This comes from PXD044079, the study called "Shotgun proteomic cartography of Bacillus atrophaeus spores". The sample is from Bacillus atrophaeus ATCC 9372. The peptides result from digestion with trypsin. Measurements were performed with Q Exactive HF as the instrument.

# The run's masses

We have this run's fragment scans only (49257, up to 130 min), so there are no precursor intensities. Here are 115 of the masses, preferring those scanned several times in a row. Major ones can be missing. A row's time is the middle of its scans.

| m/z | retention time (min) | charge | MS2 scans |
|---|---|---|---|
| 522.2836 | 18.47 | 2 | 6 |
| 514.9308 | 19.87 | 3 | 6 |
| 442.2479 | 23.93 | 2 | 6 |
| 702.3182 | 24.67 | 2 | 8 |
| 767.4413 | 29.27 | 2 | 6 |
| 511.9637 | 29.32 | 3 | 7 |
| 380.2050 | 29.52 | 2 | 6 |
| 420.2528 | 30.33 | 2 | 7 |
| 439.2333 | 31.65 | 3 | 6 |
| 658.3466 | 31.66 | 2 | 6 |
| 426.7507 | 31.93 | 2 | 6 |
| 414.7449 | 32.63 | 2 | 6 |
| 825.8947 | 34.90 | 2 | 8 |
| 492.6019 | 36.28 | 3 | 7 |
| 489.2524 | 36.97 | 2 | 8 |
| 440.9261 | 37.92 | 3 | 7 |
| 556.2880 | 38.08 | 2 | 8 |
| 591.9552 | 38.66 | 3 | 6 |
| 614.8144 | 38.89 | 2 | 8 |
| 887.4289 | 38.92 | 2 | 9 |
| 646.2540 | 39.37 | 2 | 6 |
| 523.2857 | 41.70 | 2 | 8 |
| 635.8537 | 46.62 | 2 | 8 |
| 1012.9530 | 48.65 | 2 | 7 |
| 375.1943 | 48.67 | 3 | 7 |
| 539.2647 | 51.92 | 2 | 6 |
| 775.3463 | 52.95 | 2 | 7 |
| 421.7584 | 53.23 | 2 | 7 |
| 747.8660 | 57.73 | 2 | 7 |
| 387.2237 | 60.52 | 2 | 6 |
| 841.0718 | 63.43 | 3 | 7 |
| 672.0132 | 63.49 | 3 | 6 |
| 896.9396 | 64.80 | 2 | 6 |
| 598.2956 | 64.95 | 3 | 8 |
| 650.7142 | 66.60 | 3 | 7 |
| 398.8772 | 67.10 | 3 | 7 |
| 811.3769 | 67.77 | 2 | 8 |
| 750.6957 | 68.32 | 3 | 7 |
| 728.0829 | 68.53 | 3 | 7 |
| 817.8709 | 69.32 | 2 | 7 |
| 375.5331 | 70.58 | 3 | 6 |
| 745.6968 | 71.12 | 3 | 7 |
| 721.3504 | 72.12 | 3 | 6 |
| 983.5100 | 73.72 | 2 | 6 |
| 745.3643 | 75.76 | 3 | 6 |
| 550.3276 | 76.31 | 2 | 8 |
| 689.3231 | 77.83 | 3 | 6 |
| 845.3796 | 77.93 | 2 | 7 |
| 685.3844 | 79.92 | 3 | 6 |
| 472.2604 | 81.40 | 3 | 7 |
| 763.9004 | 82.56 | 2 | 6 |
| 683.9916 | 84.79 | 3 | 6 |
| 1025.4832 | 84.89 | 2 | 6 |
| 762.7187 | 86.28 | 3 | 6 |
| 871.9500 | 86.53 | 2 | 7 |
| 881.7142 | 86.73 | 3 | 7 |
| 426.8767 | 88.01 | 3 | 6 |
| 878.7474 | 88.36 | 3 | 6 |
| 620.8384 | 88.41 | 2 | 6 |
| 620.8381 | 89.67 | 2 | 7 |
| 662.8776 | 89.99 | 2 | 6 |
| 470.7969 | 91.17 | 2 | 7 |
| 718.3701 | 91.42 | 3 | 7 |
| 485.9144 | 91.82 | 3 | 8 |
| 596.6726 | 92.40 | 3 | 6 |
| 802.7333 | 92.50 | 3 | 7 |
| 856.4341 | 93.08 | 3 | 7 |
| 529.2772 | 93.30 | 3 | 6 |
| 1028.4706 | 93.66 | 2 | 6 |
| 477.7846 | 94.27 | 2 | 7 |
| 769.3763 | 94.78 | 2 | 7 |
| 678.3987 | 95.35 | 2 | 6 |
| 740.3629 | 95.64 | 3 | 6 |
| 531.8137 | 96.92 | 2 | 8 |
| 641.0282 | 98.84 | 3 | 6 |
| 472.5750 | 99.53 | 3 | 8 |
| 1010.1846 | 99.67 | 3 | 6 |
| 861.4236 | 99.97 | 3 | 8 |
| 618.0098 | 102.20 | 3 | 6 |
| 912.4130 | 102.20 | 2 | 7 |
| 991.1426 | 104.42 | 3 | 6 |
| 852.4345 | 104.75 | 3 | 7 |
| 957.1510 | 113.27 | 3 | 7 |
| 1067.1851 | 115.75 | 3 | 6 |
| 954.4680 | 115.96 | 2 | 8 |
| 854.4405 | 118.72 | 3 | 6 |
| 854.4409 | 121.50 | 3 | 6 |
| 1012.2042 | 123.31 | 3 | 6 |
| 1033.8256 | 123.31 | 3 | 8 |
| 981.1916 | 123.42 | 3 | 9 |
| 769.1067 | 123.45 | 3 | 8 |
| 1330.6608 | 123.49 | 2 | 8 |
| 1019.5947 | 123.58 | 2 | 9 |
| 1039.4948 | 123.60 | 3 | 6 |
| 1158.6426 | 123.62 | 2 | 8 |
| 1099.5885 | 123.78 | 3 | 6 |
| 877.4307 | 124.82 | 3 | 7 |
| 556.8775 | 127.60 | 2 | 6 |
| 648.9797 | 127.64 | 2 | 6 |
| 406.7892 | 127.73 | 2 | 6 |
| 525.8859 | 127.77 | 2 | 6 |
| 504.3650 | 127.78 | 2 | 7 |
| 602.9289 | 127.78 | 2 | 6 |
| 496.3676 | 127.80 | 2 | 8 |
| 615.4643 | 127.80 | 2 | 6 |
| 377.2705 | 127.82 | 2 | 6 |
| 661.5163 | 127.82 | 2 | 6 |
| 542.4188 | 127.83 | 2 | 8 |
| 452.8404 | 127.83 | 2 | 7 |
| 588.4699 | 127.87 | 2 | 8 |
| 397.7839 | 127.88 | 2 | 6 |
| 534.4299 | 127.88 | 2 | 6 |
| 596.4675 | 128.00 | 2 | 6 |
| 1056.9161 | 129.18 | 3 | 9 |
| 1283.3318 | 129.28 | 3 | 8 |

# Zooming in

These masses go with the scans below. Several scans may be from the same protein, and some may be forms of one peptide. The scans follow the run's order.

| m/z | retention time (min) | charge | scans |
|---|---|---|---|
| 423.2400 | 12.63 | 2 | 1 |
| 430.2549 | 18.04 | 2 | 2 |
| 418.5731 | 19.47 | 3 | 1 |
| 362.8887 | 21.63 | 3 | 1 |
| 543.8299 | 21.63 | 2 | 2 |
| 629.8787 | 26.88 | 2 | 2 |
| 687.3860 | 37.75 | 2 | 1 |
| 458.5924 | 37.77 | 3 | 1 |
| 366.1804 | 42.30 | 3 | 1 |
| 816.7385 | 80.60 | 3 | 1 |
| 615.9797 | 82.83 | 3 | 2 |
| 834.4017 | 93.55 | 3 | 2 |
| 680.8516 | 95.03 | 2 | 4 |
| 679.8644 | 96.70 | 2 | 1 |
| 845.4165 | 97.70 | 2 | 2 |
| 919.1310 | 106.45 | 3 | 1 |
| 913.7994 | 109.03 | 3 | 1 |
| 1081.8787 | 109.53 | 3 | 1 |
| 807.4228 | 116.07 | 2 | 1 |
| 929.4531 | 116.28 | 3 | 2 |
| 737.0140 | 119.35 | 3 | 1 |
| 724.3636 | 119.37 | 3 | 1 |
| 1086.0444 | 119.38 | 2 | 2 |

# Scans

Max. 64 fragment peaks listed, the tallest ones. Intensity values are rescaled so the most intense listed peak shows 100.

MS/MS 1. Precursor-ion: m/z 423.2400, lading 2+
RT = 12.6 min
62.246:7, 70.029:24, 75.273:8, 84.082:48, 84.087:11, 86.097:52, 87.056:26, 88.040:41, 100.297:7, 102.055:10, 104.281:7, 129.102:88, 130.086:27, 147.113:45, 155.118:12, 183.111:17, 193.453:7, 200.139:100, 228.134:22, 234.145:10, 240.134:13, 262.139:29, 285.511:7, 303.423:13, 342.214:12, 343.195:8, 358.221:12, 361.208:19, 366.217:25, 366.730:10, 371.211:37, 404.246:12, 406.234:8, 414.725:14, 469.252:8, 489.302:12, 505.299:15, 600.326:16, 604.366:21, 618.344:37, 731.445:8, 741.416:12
Match: NLEKVDK
ID confidence: high
Source protein: Ion channel associated enzyme (BATR1942_20010, A0ABM5M4F4)
Matched peaks: y1 = 147.113, y2 = 262.139, y3 = 361.208, y4 = 489.302, y5 = 618.344, y6^2 = 366.217, b2 = 228.134, y1-18 = 129.102, y1-17 = 130.086, y3-18 = 343.195, a1 = 87.056, a2 = 200.139, prec-17^2 = 414.725, immonium K-17 = 84.082, immonium L/I = 86.097, immonium D = 88.040, immonium E = 102.055

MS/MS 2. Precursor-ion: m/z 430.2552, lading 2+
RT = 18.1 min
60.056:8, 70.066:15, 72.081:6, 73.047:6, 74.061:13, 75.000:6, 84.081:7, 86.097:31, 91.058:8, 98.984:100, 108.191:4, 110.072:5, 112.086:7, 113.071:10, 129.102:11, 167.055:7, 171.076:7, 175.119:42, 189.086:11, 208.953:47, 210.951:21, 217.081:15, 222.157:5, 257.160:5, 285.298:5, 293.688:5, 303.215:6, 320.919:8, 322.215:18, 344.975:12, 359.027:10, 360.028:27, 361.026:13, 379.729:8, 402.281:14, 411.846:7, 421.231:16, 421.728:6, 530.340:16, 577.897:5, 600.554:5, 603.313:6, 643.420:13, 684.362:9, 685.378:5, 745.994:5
Match: TDLQVKR
ID confidence: high
Source protein: Ion channel associated enzyme (BATR1942_20010, A0ABM5M4F4)
Matched peaks: y1 = 175.119, y2 = 303.215, y3 = 402.281, y4 = 530.340, y5 = 643.420, y5^2 = 322.215, y6^2 = 379.729, b2 = 217.081, b6 = 685.378, y4-17^2 = 257.160, a1 = 74.061, a2 = 189.086, immonium V = 72.081, immonium K-17 = 84.081, immonium L/I = 86.097, immonium R-17 = 112.086

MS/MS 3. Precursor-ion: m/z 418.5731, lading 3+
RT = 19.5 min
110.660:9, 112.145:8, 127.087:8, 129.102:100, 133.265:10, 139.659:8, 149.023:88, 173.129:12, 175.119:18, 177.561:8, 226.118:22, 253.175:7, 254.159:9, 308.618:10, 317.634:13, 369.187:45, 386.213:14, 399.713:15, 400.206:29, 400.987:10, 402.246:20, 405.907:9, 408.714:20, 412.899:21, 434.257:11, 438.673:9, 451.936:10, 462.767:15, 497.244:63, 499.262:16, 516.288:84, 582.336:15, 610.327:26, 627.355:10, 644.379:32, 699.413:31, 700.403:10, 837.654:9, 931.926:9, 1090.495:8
Match: RPDQLKNNLR
ID confidence: high
Source protein: Ion channel associated enzyme (BATR1942_20010, A0ABM5M4F4)
Matched peaks: y1 = 175.119, y3 = 402.246, y4 = 516.288, y5 = 644.379, b2 = 254.159, b3 = 369.187, b4 = 497.244, b5 = 610.327, y4-17 = 499.262, y5-17 = 627.355, a5 = 582.336, prec-17^3 = 412.899

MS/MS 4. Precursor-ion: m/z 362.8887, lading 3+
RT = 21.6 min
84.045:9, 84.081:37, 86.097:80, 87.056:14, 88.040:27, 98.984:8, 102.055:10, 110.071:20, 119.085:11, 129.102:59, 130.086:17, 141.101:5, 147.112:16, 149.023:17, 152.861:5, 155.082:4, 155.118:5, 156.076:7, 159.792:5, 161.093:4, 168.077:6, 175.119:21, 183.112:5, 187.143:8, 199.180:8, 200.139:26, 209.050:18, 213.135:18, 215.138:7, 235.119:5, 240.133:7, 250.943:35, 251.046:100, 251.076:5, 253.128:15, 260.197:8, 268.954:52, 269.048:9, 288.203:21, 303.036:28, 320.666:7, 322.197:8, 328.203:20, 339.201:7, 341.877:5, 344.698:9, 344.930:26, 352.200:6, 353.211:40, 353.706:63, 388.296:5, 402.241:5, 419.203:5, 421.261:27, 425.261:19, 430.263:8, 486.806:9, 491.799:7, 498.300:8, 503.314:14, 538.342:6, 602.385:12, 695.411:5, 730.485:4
Against scan 1, this peptide measures about 241.18 Da heavier. Recurring here: that scan's y1. Moved by the same mass, divided by the ion's charge: scan 1's y2 to 503.314 (y4 here), y3 to 602.385 (y5 here), y4 to 730.485 (y6 here), y6^2 to 486.806 (y8^2 here).
Match: NLEKVDKLK
ID confidence: high
Source protein: Ion channel associated enzyme (BATR1942_20010, A0ABM5M4F4)
Matched peaks: y1 = 147.112, y2 = 260.197, y3 = 388.296, y4 = 503.314, y5 = 602.385, y6 = 730.485, y7^2 = 430.263, y8^2 = 486.806, y1-18 = 129.102, y1-17 = 130.086, y7-18^2 = 421.261, a1 = 87.056, a2 = 200.139, immonium E-18 = 84.045, immonium K-17 = 84.081, immonium L/I = 86.097, immonium D = 88.040, immonium E = 102.055

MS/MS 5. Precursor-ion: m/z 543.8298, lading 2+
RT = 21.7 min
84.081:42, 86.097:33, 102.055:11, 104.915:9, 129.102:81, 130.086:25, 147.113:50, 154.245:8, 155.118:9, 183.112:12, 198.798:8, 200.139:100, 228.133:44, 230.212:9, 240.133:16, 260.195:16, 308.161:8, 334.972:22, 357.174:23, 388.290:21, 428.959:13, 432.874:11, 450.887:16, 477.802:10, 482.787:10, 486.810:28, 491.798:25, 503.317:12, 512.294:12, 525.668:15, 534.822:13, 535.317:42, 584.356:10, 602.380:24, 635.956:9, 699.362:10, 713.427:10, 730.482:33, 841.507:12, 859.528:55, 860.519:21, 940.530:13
The same neutral mass as scan 4, at another charge and at about the same time. Recurring here: scan 4's y1, y2, y3, y4, y5, y6 and y8^2.
Match: NLEKVDKLK
ID confidence: high
Source protein: Ion channel associated enzyme (BATR1942_20010, A0ABM5M4F4)
Matched peaks: y1 = 147.113, y2 = 260.195, y3 = 388.290, y4 = 503.317, y5 = 602.380, y6 = 730.482, y7 = 859.528, y8^2 = 486.810, b2 = 228.133, b3 = 357.174, b6 = 699.362, b8 = 940.530, y1-18 = 129.102, y1-17 = 130.086, y7-18 = 841.507, y8-18^2 = 477.802, a2 = 200.139, prec-18^2 = 534.822, prec-17^2 = 535.317, immonium K-17 = 84.081, immonium L/I = 86.097, immonium E = 102.055

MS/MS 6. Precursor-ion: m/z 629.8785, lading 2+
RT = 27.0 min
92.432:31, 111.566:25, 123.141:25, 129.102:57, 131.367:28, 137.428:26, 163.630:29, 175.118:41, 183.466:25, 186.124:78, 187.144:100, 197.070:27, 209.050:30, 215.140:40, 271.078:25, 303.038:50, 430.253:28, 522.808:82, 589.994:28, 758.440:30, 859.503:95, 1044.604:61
Match: TLGKTDLQVKR
ID confidence: fairly high
Source protein: Ion channel associated enzyme (BATR1942_20010, A0ABM5M4F4)
Matched peaks: y1 = 175.118, y6 = 758.440, y7 = 859.503, y7^2 = 430.253, y9 = 1044.604, y9^2 = 522.808, b2 = 215.140, a2 = 187.144, internal-GK = 186.124

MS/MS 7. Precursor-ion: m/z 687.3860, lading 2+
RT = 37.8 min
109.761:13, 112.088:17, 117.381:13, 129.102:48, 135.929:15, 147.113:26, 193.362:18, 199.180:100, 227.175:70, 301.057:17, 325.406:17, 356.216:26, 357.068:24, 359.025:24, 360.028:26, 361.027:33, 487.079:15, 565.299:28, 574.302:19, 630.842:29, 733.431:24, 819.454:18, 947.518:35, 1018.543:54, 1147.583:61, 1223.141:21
Match: LLEAQQDSITKK
ID confidence: high
Source protein: UPF0637 protein BATR1942_05100 (BATR1942_05100, A0ABN3Z907)
Matched peaks: y1 = 147.113, y7 = 819.454, y8 = 947.518, y9 = 1018.543, y10 = 1147.583, y10^2 = 574.302, y11^2 = 630.842, b2 = 227.175, b3 = 356.216, y1-18 = 129.102, y10-18^2 = 565.299, a2 = 199.180

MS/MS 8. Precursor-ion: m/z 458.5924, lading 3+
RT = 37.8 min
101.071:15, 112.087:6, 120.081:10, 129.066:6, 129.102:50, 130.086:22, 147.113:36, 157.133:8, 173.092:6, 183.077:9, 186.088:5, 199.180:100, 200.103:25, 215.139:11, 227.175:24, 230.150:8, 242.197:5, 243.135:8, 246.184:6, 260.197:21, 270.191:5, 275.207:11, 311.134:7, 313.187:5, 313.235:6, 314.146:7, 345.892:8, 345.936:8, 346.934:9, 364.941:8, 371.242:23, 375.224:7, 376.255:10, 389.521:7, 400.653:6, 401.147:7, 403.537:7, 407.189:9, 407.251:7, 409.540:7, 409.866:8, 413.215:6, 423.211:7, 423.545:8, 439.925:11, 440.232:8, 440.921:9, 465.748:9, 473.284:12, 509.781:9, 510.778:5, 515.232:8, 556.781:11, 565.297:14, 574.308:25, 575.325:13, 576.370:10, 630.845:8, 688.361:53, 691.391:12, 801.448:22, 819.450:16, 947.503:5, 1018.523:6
The same neutral mass as scan 7, at another charge and at about the same time. Recurring here: that scan's b2, y1, y7, y8, y10^2 and y11^2.
Match: LLEAQQDSITKK
ID confidence: high
Source protein: UPF0637 protein BATR1942_05100 (BATR1942_05100, A0ABN3Z907)
Matched peaks: y1 = 147.113, y2 = 275.207, y3 = 376.255, y5 = 576.370, y6 = 691.391, y7 = 819.450, y8 = 947.503, y9^2 = 509.781, y10^2 = 574.308, y11^2 = 630.845, b2 = 227.175, y1-18 = 129.102, y1-17 = 130.086, y7-18 = 801.448, y8-17^2 = 465.748, y10-18^2 = 565.297, a2 = 199.180, immonium Q = 101.071

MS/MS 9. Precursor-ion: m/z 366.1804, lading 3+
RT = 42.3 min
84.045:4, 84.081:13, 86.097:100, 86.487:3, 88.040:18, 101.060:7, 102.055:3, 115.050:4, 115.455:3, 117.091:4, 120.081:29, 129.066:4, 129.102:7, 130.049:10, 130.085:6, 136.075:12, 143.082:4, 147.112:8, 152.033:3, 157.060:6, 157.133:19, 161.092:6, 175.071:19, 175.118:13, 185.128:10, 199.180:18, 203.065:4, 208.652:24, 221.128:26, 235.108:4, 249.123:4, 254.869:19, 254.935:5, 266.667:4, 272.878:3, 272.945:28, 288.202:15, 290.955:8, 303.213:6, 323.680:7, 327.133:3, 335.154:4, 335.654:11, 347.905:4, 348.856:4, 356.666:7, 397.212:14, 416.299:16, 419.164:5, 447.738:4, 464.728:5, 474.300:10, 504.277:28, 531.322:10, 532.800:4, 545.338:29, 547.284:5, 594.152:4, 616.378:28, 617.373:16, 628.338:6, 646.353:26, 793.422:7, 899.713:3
Match: DSTFDDIRK
ID confidence: high
Source protein: Ion channel associated enzyme (BATR1942_20010, A0ABM5M4F4)
Matched peaks: y1 = 147.112, y2 = 303.213, y3 = 416.299, y3^2 = 208.652, y4 = 531.322, y5 = 646.353, y5^2 = 323.680, y6 = 793.422, y6^2 = 397.212, y7^2 = 447.738, b2 = 203.065, y1-18 = 129.102, y1-17 = 130.085, y5-18 = 628.338, a1 = 88.040, a2 = 175.071, internal-TF-28 = 221.128, internal-TF = 249.123, immonium K-17 = 84.081, immonium L/I = 86.097, immonium F = 120.081

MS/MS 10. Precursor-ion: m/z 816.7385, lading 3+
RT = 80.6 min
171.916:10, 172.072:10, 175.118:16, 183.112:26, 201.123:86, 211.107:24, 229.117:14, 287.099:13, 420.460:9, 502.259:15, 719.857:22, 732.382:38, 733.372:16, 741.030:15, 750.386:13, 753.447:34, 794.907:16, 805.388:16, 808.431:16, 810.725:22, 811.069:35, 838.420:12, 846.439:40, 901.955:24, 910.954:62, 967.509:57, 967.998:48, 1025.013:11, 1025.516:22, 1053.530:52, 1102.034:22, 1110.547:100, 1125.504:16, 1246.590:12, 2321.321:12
Match: EVNGDIELDNSREFLRGEVEK
ID confidence: fairly high
Source protein: Ion channel associated enzyme (BATR1942_20010, A0ABM5M4F4)
Matched peaks: y12^2 = 732.382, y14^2 = 846.439, y15^2 = 910.954, y16^2 = 967.509, y17^2 = 1025.013, y18^2 = 1053.530, y19^2 = 1110.547, b2 = 229.117, y15-18^2 = 901.955, y19-17^2 = 1102.034, b2-18 = 211.107, a2 = 201.123, prec-18^3 = 810.725, prec-17^3 = 811.069, internal-NG = 172.072, internal-NGD = 287.099, y17^2+i = 1025.516

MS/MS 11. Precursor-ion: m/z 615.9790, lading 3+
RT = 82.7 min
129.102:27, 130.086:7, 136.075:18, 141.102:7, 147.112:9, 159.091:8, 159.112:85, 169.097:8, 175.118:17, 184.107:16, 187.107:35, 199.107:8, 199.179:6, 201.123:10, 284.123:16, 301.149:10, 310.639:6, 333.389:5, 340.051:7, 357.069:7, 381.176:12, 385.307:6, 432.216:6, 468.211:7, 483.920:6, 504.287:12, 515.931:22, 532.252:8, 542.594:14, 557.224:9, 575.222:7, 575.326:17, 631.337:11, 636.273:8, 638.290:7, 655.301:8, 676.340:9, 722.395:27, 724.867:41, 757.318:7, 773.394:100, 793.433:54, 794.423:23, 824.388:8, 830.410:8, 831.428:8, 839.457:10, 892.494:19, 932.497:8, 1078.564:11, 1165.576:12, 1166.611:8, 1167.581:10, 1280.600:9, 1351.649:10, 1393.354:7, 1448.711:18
Match: SVNPPADSWVAFANSKR
ID confidence: high
Source protein: UPF0637 protein BATR1942_05100 (BATR1942_05100, A0ABN3Z907)
Matched peaks: y1 = 175.118, y4 = 504.287, y5 = 575.326, y6 = 722.395, y7 = 793.433, y8 = 892.494, y9 = 1078.564, y12 = 1351.649, y12^2 = 676.340, y13 = 1448.711, y13^2 = 724.867, y14^2 = 773.394, y14^3 = 515.931, y15^2 = 830.410, b2 = 187.107, b3 = 301.149, b2-18 = 169.097, b3-17 = 284.123, b4-17 = 381.176, a2 = 159.112, internal-PPADS = 468.211, immonium W = 159.091

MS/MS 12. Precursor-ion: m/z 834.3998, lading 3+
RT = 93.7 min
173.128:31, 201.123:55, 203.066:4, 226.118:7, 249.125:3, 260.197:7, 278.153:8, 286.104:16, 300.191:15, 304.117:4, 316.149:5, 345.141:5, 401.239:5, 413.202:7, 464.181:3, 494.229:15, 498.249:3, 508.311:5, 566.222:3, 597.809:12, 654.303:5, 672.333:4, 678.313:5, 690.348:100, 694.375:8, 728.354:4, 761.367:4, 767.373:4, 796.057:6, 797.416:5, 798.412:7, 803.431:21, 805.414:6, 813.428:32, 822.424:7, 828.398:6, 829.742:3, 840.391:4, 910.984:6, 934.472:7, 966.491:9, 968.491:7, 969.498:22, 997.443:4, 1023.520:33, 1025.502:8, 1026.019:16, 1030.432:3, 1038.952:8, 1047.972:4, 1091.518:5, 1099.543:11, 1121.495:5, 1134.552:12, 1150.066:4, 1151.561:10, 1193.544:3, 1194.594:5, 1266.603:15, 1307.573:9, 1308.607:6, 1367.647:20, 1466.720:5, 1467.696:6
Compared with scan 9, this peptide measures about 1404.66 Da heavier. Recurring here: scan 9's b2. Moved by the same mass, divided by the ion's charge: that scan's y3^2 to 910.984 (y15^2 here), y5^2 to 1026.019 (y17^2 here), y6^2 to 1099.543 (y18^2 here), y7^2 to 1150.066 (y19^2 here).
Match: DSTFDDIRKDNPQFQGETFIK
ID confidence: high
Source protein: Ion channel associated enzyme (BATR1942_20010, A0ABM5M4F4)
Matched peaks: y2 = 260.197, y4 = 508.311, y6 = 694.375, y7 = 822.424, y8 = 969.498, y10 = 1194.594, y10^2 = 597.809, y15^2 = 910.984, y16^2 = 968.491, y17^2 = 1026.019, y18^2 = 1099.543, y19^2 = 1150.066, y20^3 = 796.057, b2 = 203.066, b3 = 304.117, b10 = 1193.544, b11 = 1307.573, b11^2 = 654.303, b14^2 = 840.391, b17^2 = 997.443, b18^2 = 1047.972, b19^2 = 1121.495, y7-17 = 805.414, y13-18^2 = 767.373, b3-18 = 286.104, b18-18^2 = 1038.952, prec-18^3 = 828.398
Likely co-fragmented peptide: SIVTDQGYIPVTDMK, charge 2, m/z 833.92; its peaks: b2 = 201.123, y2 = 278.153, b3 = 300.191, b4 = 401.239, y4 = 494.229, y6 = 690.348, y7 = 803.431, y8 = 966.491, y9 = 1023.520, y11 = 1266.603, y12 = 1367.647, y13 = 1466.720

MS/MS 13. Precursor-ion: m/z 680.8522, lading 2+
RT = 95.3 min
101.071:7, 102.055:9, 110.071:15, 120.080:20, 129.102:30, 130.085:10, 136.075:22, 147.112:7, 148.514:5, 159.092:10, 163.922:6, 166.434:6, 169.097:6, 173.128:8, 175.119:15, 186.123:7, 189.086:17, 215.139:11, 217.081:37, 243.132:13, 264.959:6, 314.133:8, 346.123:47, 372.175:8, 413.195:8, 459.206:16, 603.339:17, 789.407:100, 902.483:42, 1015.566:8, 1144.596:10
Match: SEELIGEIVSER
ID confidence: high
Source protein: Ion channel associated enzyme (BATR1942_20010, A0ABM5M4F4)
Matched peaks: y1 = 175.119, y5 = 603.339, y7 = 789.407, y8 = 902.483, y9 = 1015.566, y10 = 1144.596, b2 = 217.081, b3 = 346.123, b4 = 459.206, a2 = 189.086, internal-EL-28 = 215.139, internal-EL = 243.132, internal-EEL = 372.175, immonium E = 102.055

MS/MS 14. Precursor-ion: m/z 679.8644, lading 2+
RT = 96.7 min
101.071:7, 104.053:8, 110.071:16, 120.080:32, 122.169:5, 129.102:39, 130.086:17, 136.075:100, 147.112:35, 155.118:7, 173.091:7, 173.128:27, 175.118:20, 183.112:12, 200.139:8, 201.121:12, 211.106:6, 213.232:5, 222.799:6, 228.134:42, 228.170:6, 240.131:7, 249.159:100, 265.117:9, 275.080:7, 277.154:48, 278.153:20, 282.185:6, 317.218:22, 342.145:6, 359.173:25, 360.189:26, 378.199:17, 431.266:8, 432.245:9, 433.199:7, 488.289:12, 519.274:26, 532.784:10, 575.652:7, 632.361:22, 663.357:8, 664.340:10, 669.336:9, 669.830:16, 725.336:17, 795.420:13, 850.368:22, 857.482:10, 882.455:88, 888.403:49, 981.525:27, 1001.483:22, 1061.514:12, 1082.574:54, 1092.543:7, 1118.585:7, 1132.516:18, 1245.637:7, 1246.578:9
Match: LYTVSYLSDGLK
ID confidence: high
Source protein: Hydrolase (BATR1942_13075, A0ABM5M0J8)
Matched peaks: y1 = 147.112, y3 = 317.218, y4 = 432.245, y5 = 519.274, y6 = 632.361, y7 = 795.420, y8 = 882.455, y9 = 981.525, y10 = 1082.574, y11 = 1245.637, b2 = 277.154, b3 = 378.199, y1-18 = 129.102, y1-17 = 130.086, y10-18^2 = 532.784, b3-18 = 360.189, a2 = 249.159, internal-TV-28 = 173.128, internal-TV-18 = 183.112, internal-TV = 201.121, internal-YT = 265.117, immonium Y = 136.075

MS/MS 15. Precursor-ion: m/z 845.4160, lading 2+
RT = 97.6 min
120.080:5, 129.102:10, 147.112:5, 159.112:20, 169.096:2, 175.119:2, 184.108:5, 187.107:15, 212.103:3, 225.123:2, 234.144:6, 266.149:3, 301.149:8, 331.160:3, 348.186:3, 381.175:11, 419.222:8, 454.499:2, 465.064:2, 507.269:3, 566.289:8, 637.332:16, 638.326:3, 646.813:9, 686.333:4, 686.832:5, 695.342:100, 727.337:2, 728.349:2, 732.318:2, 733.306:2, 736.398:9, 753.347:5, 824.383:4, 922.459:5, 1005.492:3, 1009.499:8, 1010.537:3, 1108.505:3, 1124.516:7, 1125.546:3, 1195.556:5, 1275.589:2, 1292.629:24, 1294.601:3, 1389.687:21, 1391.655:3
Against scan 11, this peptide measures about 156.10 Da lighter. Shared peaks include scan 11's b2 and b3. Shifted by that mass: that scan's y4 to 348.186 (y3 here), y5 to 419.222 (y4 here), y7 to 637.332 (y6 here), y8 to 736.398 (y7 here), y9 to 922.459 (y8 here).
Match: SVNPPADSWVAFANSK
ID confidence: high
Source protein: UPF0637 protein BATR1942_05100 (BATR1942_05100, A0ABN3Z907)
Matched peaks: y1 = 147.112, y2 = 234.144, y3 = 348.186, y4 = 419.222, y6 = 637.332, y7 = 736.398, y8 = 922.459, y9 = 1009.499, y11 = 1195.556, y12 = 1292.629, y12^2 = 646.813, y13 = 1389.687, y13^2 = 695.342, b2 = 187.107, b3 = 301.149, b6 = 566.289, b11 = 1124.516, y1-18 = 129.102, y3-17 = 331.160, y12-17 = 1275.589, y13-18^2 = 686.333, y13-17^2 = 686.832, b2-18 = 169.096, b4-17 = 381.175, a2 = 159.112, internal-NP-28 = 184.108, internal-NP = 212.103, internal-PPA = 266.149, immonium F = 120.080

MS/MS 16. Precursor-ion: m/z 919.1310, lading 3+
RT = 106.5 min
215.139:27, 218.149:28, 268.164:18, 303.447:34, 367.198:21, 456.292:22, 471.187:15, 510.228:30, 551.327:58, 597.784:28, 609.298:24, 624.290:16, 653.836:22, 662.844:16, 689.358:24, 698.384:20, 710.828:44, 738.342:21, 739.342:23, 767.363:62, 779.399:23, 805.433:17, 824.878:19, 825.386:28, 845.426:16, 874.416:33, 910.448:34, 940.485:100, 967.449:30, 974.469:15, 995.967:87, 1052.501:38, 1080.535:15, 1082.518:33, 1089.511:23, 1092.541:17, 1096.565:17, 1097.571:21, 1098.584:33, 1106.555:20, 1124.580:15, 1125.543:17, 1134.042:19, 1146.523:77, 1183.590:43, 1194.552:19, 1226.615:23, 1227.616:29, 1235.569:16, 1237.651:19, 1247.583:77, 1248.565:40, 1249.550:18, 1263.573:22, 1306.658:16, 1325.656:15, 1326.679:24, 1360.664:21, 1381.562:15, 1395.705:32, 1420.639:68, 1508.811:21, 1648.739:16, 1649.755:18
Match: LTALGEHFAPSLSALTGDEM[Oxidation]FPHVAK
ID confidence: high
Source protein: UPF0637 protein BATR1942_05100 (BATR1942_05100, A0ABN3Z907)
Matched peaks: y2 = 218.149, y5 = 551.327, y7 = 845.426, y8 = 974.469, y9 = 1089.511, y10 = 1146.523, y11 = 1247.583, y11^2 = 624.290, y12 = 1360.664, b2 = 215.139, b9 = 940.485, b11 = 1124.580, b12 = 1237.651, b13^2 = 662.844, b14 = 1395.705, b15 = 1508.811, b16^2 = 805.433, y10-64 = 1082.518, y23-18^2 = 1226.615, b3-18 = 268.164, b11-18 = 1106.555, b13-18 = 1306.658, b13-18^2 = 653.836, b14-18^2 = 689.358

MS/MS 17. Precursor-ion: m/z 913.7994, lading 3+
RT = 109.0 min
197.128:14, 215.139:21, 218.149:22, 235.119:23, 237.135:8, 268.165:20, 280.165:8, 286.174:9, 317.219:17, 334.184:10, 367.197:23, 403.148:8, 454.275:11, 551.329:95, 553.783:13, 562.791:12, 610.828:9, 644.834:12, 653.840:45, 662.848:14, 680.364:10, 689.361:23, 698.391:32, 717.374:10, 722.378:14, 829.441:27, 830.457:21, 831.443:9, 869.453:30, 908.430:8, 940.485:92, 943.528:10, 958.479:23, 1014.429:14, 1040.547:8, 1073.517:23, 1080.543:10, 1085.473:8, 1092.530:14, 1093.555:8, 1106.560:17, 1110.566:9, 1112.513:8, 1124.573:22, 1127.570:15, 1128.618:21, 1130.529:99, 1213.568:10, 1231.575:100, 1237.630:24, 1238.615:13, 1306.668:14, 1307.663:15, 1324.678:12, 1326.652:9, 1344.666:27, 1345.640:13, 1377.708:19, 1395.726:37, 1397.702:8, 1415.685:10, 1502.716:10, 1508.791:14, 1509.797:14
Compared with scan 16, this peptide measures about 15.99 Da lighter. Recurring here: that scan's b2, b9, b11, b13^2, b14, b15, y2 and y5. Moved by the same mass: scan 16's y7 to 829.441, y8 to 958.479, y9 to 1073.517, y10 to 1130.529, y11 to 1231.575.
Match: LTALGEHFAPSLSALTGDEMFPHVAK
ID confidence: high
Source protein: UPF0637 protein BATR1942_05100 (BATR1942_05100, A0ABN3Z907)
Matched peaks: y2 = 218.149, y3 = 317.219, y4 = 454.275, y5 = 551.329, y6 = 698.391, y7 = 829.441, y8 = 958.479, y9 = 1073.517, y10 = 1130.529, y11 = 1231.575, y12 = 1344.666, y13 = 1415.685, y14 = 1502.716, b2 = 215.139, b3 = 286.174, b7 = 722.378, b8 = 869.453, b9 = 940.485, b11 = 1124.573, b11^2 = 562.791, b13 = 1324.678, b13^2 = 662.848, b14 = 1395.726, b15 = 1508.791, y10-18 = 1112.513, y11-18 = 1213.568, y12-18 = 1326.652, y13-18 = 1397.702, b2-18 = 197.128, b3-18 = 268.165, b11-18 = 1106.560, b11-18^2 = 553.783, b13-18 = 1306.668, b13-18^2 = 653.840, b14-18 = 1377.708, b14-18^2 = 689.361, internal-PH = 235.119, internal-HV = 237.135, internal-PHV = 334.184, internal-TGDE = 403.148, b13-18+i = 1307.663, b15+i = 1509.797

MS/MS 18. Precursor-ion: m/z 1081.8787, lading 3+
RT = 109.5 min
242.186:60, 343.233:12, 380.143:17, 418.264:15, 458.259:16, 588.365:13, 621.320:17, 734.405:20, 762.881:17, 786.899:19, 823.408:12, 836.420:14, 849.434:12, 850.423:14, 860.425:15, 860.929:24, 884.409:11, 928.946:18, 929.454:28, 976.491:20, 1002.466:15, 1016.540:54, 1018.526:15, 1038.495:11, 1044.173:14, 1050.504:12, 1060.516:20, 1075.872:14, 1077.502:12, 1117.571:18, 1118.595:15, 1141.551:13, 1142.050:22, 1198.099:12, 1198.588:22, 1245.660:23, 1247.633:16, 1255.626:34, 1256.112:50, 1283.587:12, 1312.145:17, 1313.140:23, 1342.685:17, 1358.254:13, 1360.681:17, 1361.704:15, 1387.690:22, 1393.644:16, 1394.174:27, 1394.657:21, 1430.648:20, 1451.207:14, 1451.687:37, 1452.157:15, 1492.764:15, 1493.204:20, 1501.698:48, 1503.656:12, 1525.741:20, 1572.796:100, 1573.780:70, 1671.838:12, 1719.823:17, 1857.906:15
Match: LKTDYIDLYYVHFPDDKTPMAEVAGTLK
ID confidence: high
Source protein: Ion channel associated enzyme (BATR1942_20010, A0ABM5M4F4)
Matched peaks: y4 = 418.264, y6 = 588.365, y10 = 1016.540, y11 = 1117.571, y15 = 1572.796, y15^2 = 786.899, y16^2 = 860.425, y17^2 = 928.946, y20^2 = 1141.551, y21^2 = 1198.099, y22^2 = 1255.626, y23^2 = 1312.145, y25^2 = 1451.207, b2 = 242.186, b3 = 343.233, b4 = 458.259, b5 = 621.320, b6 = 734.405, b7 = 849.434, b11 = 1387.690, b12^2 = 762.881, b13 = 1671.838, b13^2 = 836.420, y13-18 = 1342.685, y26-17^2 = 1493.204, prec-18^3 = 1075.872, internal-TDY = 380.143, y16^2+i = 860.929, y17^2+i = 929.454, y20^2+i = 1142.050

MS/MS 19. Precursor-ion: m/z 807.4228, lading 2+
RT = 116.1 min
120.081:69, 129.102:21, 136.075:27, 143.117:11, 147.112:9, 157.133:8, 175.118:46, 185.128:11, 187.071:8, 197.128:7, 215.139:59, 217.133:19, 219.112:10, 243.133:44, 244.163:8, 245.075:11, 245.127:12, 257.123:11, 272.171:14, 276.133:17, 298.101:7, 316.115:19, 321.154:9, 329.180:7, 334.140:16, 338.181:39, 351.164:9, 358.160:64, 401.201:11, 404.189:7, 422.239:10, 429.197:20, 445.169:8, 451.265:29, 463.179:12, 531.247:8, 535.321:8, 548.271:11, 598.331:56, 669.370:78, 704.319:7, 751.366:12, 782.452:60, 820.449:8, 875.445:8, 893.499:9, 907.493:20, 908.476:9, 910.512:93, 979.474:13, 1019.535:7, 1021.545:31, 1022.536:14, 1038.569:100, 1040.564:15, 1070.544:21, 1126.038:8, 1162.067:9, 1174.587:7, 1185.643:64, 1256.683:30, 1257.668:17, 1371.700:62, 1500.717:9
Match: IEDAFQQLAFLYR
ID confidence: high
Source protein: UPF0637 protein BATR1942_05100 (BATR1942_05100, A0ABN3Z907)
Matched peaks: y1 = 175.118, y2 = 338.181, y3 = 451.265, y4 = 598.331, y5 = 669.370, y6 = 782.452, y7 = 910.512, y8 = 1038.569, y9 = 1185.643, y10 = 1256.683, y11 = 1371.700, b2 = 243.133, b3 = 358.160, b4 = 429.197, b6 = 704.319, y2-17 = 321.154, y8-17 = 1021.545, a2 = 215.139, a4 = 401.201, internal-LA-28 = 157.133, internal-LA = 185.128, internal-DA = 187.071, internal-AF = 219.112, internal-ED = 245.075, internal-QQ = 257.123, internal-FQ = 276.133, internal-EDA-18 = 298.101, internal-EDA = 316.115, internal-DAF = 334.140, internal-FQQ = 404.189, internal-EDAF = 463.179, immonium F = 120.081, immonium Y = 136.075

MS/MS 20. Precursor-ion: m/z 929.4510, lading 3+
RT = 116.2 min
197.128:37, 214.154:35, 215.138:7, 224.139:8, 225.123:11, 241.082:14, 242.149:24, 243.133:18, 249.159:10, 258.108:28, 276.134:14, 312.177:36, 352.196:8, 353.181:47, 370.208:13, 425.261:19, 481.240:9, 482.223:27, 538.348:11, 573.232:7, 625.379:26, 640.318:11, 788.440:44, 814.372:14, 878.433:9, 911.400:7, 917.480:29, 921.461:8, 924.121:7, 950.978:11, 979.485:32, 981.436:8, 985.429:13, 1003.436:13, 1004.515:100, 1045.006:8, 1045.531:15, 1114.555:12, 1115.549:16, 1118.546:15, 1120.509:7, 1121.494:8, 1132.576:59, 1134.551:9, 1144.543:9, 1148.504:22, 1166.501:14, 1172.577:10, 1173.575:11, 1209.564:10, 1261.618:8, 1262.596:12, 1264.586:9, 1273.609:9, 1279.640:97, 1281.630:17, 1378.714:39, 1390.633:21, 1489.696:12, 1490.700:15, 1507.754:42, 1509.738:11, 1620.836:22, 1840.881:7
Match: QLQEFNADGYLEVFQSEYSLIHR
ID confidence: high
Source protein: Ion channel associated enzyme (BATR1942_20010, A0ABM5M4F4)
Matched peaks: y2 = 312.177, y3 = 425.261, y4 = 538.348, y5 = 625.379, y6 = 788.440, y7 = 917.480, y8 = 1004.515, y9 = 1132.576, y10 = 1279.640, y10^2 = 640.318, y11 = 1378.714, y12 = 1507.754, y13 = 1620.836, y19^2 = 1144.543, b2 = 242.149, b3 = 370.208, b9 = 1003.436, b10 = 1166.501, y9-18 = 1114.555, y9-17 = 1115.549, y10-18 = 1261.618, y21-17^2 = 1264.586, b2-18 = 224.139, b2-17 = 225.123, b3-18 = 352.196, b3-17 = 353.181, b4-18 = 481.240, b4-17 = 482.223, b7-17 = 814.372, b9-18 = 985.429, b10-18 = 1148.504, b12-18 = 1390.633, b13-18 = 1489.696, a2 = 214.154, internal-LE-28 = 215.138, internal-LE = 243.133, internal-QE = 258.108, internal-FQ = 276.134, b13-18+i = 1490.700

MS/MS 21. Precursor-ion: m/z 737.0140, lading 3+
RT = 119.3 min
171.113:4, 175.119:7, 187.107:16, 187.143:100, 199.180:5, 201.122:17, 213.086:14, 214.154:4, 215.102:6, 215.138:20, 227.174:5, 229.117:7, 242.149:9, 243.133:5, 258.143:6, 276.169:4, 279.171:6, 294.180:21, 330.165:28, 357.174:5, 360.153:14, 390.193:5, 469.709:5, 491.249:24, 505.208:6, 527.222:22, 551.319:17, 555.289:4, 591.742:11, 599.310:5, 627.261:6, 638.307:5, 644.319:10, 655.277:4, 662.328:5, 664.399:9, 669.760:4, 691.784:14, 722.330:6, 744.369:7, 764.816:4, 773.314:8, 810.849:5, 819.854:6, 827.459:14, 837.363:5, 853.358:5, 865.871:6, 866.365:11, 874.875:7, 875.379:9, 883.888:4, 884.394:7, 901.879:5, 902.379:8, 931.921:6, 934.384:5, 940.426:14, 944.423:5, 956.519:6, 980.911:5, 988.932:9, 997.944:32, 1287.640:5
Match: TLDIQLTDDEAEYISGIFK and a calcium ion in place of two protons (+37.947 Da), position not fixed by the fragments
ID confidence: fairly high
Source protein: Ion channel associated enzyme (BATR1942_20010, A0ABM5M4F4)
Matched peaks: y2 = 294.180, y5 = 551.319, y6 = 664.399, y7 = 827.459, y8 = 956.519, y11^2 = 655.277, y14^2 = 819.854, y15^2 = 883.888, y16^2 = 940.426, y17^2 = 997.944, b2 = 215.138, b3 = 330.165, y2-18 = 276.169, y14-18^2 = 810.849, y15-18^2 = 874.875, y15-17^2 = 875.379, y16-17^2 = 931.921, y17-18^2 = 988.932, a2 = 187.143, internal-GI = 171.113, internal-IS = 201.122, internal-IQ-28 = 214.154, internal-LD = 229.117, internal-IQ = 242.149, internal-ISG = 258.143, internal-DIQ = 357.174, y15^2+i = 884.394

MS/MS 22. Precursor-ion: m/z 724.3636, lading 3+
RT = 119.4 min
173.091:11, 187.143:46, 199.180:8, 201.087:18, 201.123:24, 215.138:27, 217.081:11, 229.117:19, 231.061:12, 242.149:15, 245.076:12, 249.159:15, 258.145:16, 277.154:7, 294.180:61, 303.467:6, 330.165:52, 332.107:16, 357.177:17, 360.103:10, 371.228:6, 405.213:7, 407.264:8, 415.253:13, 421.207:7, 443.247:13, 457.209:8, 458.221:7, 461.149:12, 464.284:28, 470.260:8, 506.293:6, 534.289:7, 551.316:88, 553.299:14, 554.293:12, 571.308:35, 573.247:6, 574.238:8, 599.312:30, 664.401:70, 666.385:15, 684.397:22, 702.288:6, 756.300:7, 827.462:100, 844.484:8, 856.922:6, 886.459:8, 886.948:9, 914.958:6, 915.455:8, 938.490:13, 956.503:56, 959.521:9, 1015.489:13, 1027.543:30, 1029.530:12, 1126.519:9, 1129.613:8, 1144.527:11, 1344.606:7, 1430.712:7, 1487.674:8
Compared with scan 21, the neutral mass is about 37.95 Da lighter. Shared peaks include scan 21's b2, b3, y2, y5, y6, y7 and y8.
Match: TLDIQLTDDEAEYISGIFK
ID confidence: high
Source protein: Ion channel associated enzyme (BATR1942_20010, A0ABM5M4F4)
Matched peaks: y2 = 294.180, y3 = 407.264, y4 = 464.284, y5 = 551.316, y6 = 664.401, y7 = 827.462, y8 = 956.503, y9 = 1027.543, y13 = 1487.674, b2 = 215.138, b3 = 330.165, b4 = 443.247, b5 = 571.308, b6 = 684.397, b9 = 1015.489, b10 = 1144.527, b12 = 1344.606, y2-17 = 277.154, y5-17 = 534.289, y8-18 = 938.490, b5-18 = 553.299, b6-18 = 666.385, b10-18 = 1126.519, a2 = 187.143, a4 = 415.253, internal-EA-28 = 173.091, internal-EA = 201.087, internal-IS = 201.123, internal-TD = 217.081, internal-LD = 229.117, internal-DD = 231.061, internal-IQ = 242.149, internal-DE = 245.076, internal-ISG = 258.145, internal-TDD = 332.107, internal-DIQ = 357.177, internal-DDE = 360.103, internal-ISGI = 371.228, internal-SGIF = 405.213, internal-YISG = 421.207, internal-QLTD = 458.221, internal-TDDE = 461.149, internal-LDIQ = 470.260

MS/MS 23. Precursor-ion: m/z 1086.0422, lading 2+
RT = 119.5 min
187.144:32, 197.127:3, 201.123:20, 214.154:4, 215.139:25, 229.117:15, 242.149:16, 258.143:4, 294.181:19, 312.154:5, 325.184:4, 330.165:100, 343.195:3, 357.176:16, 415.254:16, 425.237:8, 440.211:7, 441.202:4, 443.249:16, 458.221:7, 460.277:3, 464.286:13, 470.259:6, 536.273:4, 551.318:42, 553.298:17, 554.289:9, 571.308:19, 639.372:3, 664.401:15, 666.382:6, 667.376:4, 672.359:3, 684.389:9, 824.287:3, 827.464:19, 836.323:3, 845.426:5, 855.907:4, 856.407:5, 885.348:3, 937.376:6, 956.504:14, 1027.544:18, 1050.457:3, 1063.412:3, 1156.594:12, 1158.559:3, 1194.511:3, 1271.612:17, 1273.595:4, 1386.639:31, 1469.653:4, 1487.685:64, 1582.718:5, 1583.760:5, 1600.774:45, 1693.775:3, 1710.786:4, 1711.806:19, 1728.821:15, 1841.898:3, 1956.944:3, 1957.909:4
Same neutral mass as scan 22, in a different charge state and at about the same time. Recurring here: that scan's y2, y4, y5, y6, y7, y8, y9 and y13.
Match: TLDIQLTDDEAEYISGIFK
ID confidence: high
Source protein: Ion channel associated enzyme (BATR1942_20010, A0ABM5M4F4)
Matched peaks: y2 = 294.181, y4 = 464.286, y5 = 551.318, y6 = 664.401, y7 = 827.464, y8 = 956.504, y9 = 1027.544, y10 = 1156.594, y11 = 1271.612, y12 = 1386.639, y13 = 1487.685, y14 = 1600.774, y15 = 1728.821, y16 = 1841.898, y17 = 1956.944, b2 = 215.139, b3 = 330.165, b4 = 443.249, b5 = 571.308, b6 = 684.389, y15-17 = 1711.806, y15-18^2 = 855.907, y15-17^2 = 856.407, b2-18 = 197.127, b3-18 = 312.154, b4-18 = 425.237, b5-18 = 553.298, b6-18 = 666.382, a2 = 187.144, a4 = 415.254, internal-IS = 201.123, internal-IQ-28 = 214.154, internal-LD = 229.117, internal-IQ = 242.149, internal-ISG = 258.143, internal-QLT-18 = 325.184, internal-QLT = 343.195, internal-DIQ = 357.176, internal-QLTD = 458.221, internal-LDIQ = 470.259

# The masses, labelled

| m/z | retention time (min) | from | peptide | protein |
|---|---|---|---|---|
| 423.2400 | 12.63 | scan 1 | NLEKVDK | Ion channel associated enzyme (A0ABM5M4F4) |
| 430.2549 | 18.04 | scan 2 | TDLQVKR | Ion channel associated enzyme (A0ABM5M4F4) |
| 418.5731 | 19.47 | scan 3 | RPDQLKNNLR | Ion channel associated enzyme (A0ABM5M4F4) |
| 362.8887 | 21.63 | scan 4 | NLEKVDKLK | Ion channel associated enzyme (A0ABM5M4F4) |
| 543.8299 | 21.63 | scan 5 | NLEKVDKLK | Ion channel associated enzyme (A0ABM5M4F4) |
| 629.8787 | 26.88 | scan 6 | TLGKTDLQVKR | Ion channel associated enzyme (A0ABM5M4F4) |
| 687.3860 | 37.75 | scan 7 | LLEAQQDSITKK | UPF0637 protein BATR1942_05100 (A0ABN3Z907) |
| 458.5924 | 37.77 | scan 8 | LLEAQQDSITKK | UPF0637 protein BATR1942_05100 (A0ABN3Z907) |
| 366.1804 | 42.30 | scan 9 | DSTFDDIRK | Ion channel associated enzyme (A0ABM5M4F4) |
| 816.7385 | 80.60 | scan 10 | EVNGDIELDNSREFLRGEVEK | Ion channel associated enzyme (A0ABM5M4F4) |
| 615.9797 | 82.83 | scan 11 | SVNPPADSWVAFANSKR | UPF0637 protein BATR1942_05100 (A0ABN3Z907) |
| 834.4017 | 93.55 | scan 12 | DSTFDDIRKDNPQFQGETFIK | Ion channel associated enzyme (A0ABM5M4F4) |
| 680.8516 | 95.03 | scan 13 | SEELIGEIVSER | Ion channel associated enzyme (A0ABM5M4F4) |
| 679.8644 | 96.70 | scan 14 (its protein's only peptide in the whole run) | LYTVSYLSDGLK | Hydrolase (A0ABM5M0J8) (rests on one peptide) |
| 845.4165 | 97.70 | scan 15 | SVNPPADSWVAFANSK | UPF0637 protein BATR1942_05100 (A0ABN3Z907) |
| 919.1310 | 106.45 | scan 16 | LTALGEHFAPSLSALTGDEM[Oxidation]FPHVAK | UPF0637 protein BATR1942_05100 (A0ABN3Z907) |
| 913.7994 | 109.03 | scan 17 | LTALGEHFAPSLSALTGDEMFPHVAK | UPF0637 protein BATR1942_05100 (A0ABN3Z907) |
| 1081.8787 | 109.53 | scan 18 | LKTDYIDLYYVHFPDDKTPMAEVAGTLK | Ion channel associated enzyme (A0ABM5M4F4) |
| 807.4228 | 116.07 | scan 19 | IEDAFQQLAFLYR | UPF0637 protein BATR1942_05100 (A0ABN3Z907) |
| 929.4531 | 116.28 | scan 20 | QLQEFNADGYLEVFQSEYSLIHR | Ion channel associated enzyme (A0ABM5M4F4) |
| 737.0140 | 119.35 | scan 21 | TLDIQLTDDEAEYISGIFK + a calcium ion in place of two protons (+37.947 Da) (site open) | Ion channel associated enzyme (A0ABM5M4F4) |
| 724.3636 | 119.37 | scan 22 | TLDIQLTDDEAEYISGIFK | Ion channel associated enzyme (A0ABM5M4F4) |
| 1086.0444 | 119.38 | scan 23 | TLDIQLTDDEAEYISGIFK | Ion channel associated enzyme (A0ABM5M4F4) |

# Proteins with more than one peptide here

- Scans 1, 2, 3, 4, 5, 6, 9, 10, 12, 13, 18, 20, 21, 22 and 23: 12 peptides of Ion channel associated enzyme (BATR1942_20010, A0ABM5M4F4). These scans cover residues 6-16, 64-75, 91-111, 116-143, 163-185, 220-249 and 282-310 of its 310 residues.
- Scans 7, 8, 11, 15, 16, 17 and 19: 5 peptides of UPF0637 protein BATR1942_05100 (BATR1942_05100, A0ABN3Z907). These scans cover residues 34-59, 64-80, 116-127 and 192-204 of its 212 residues.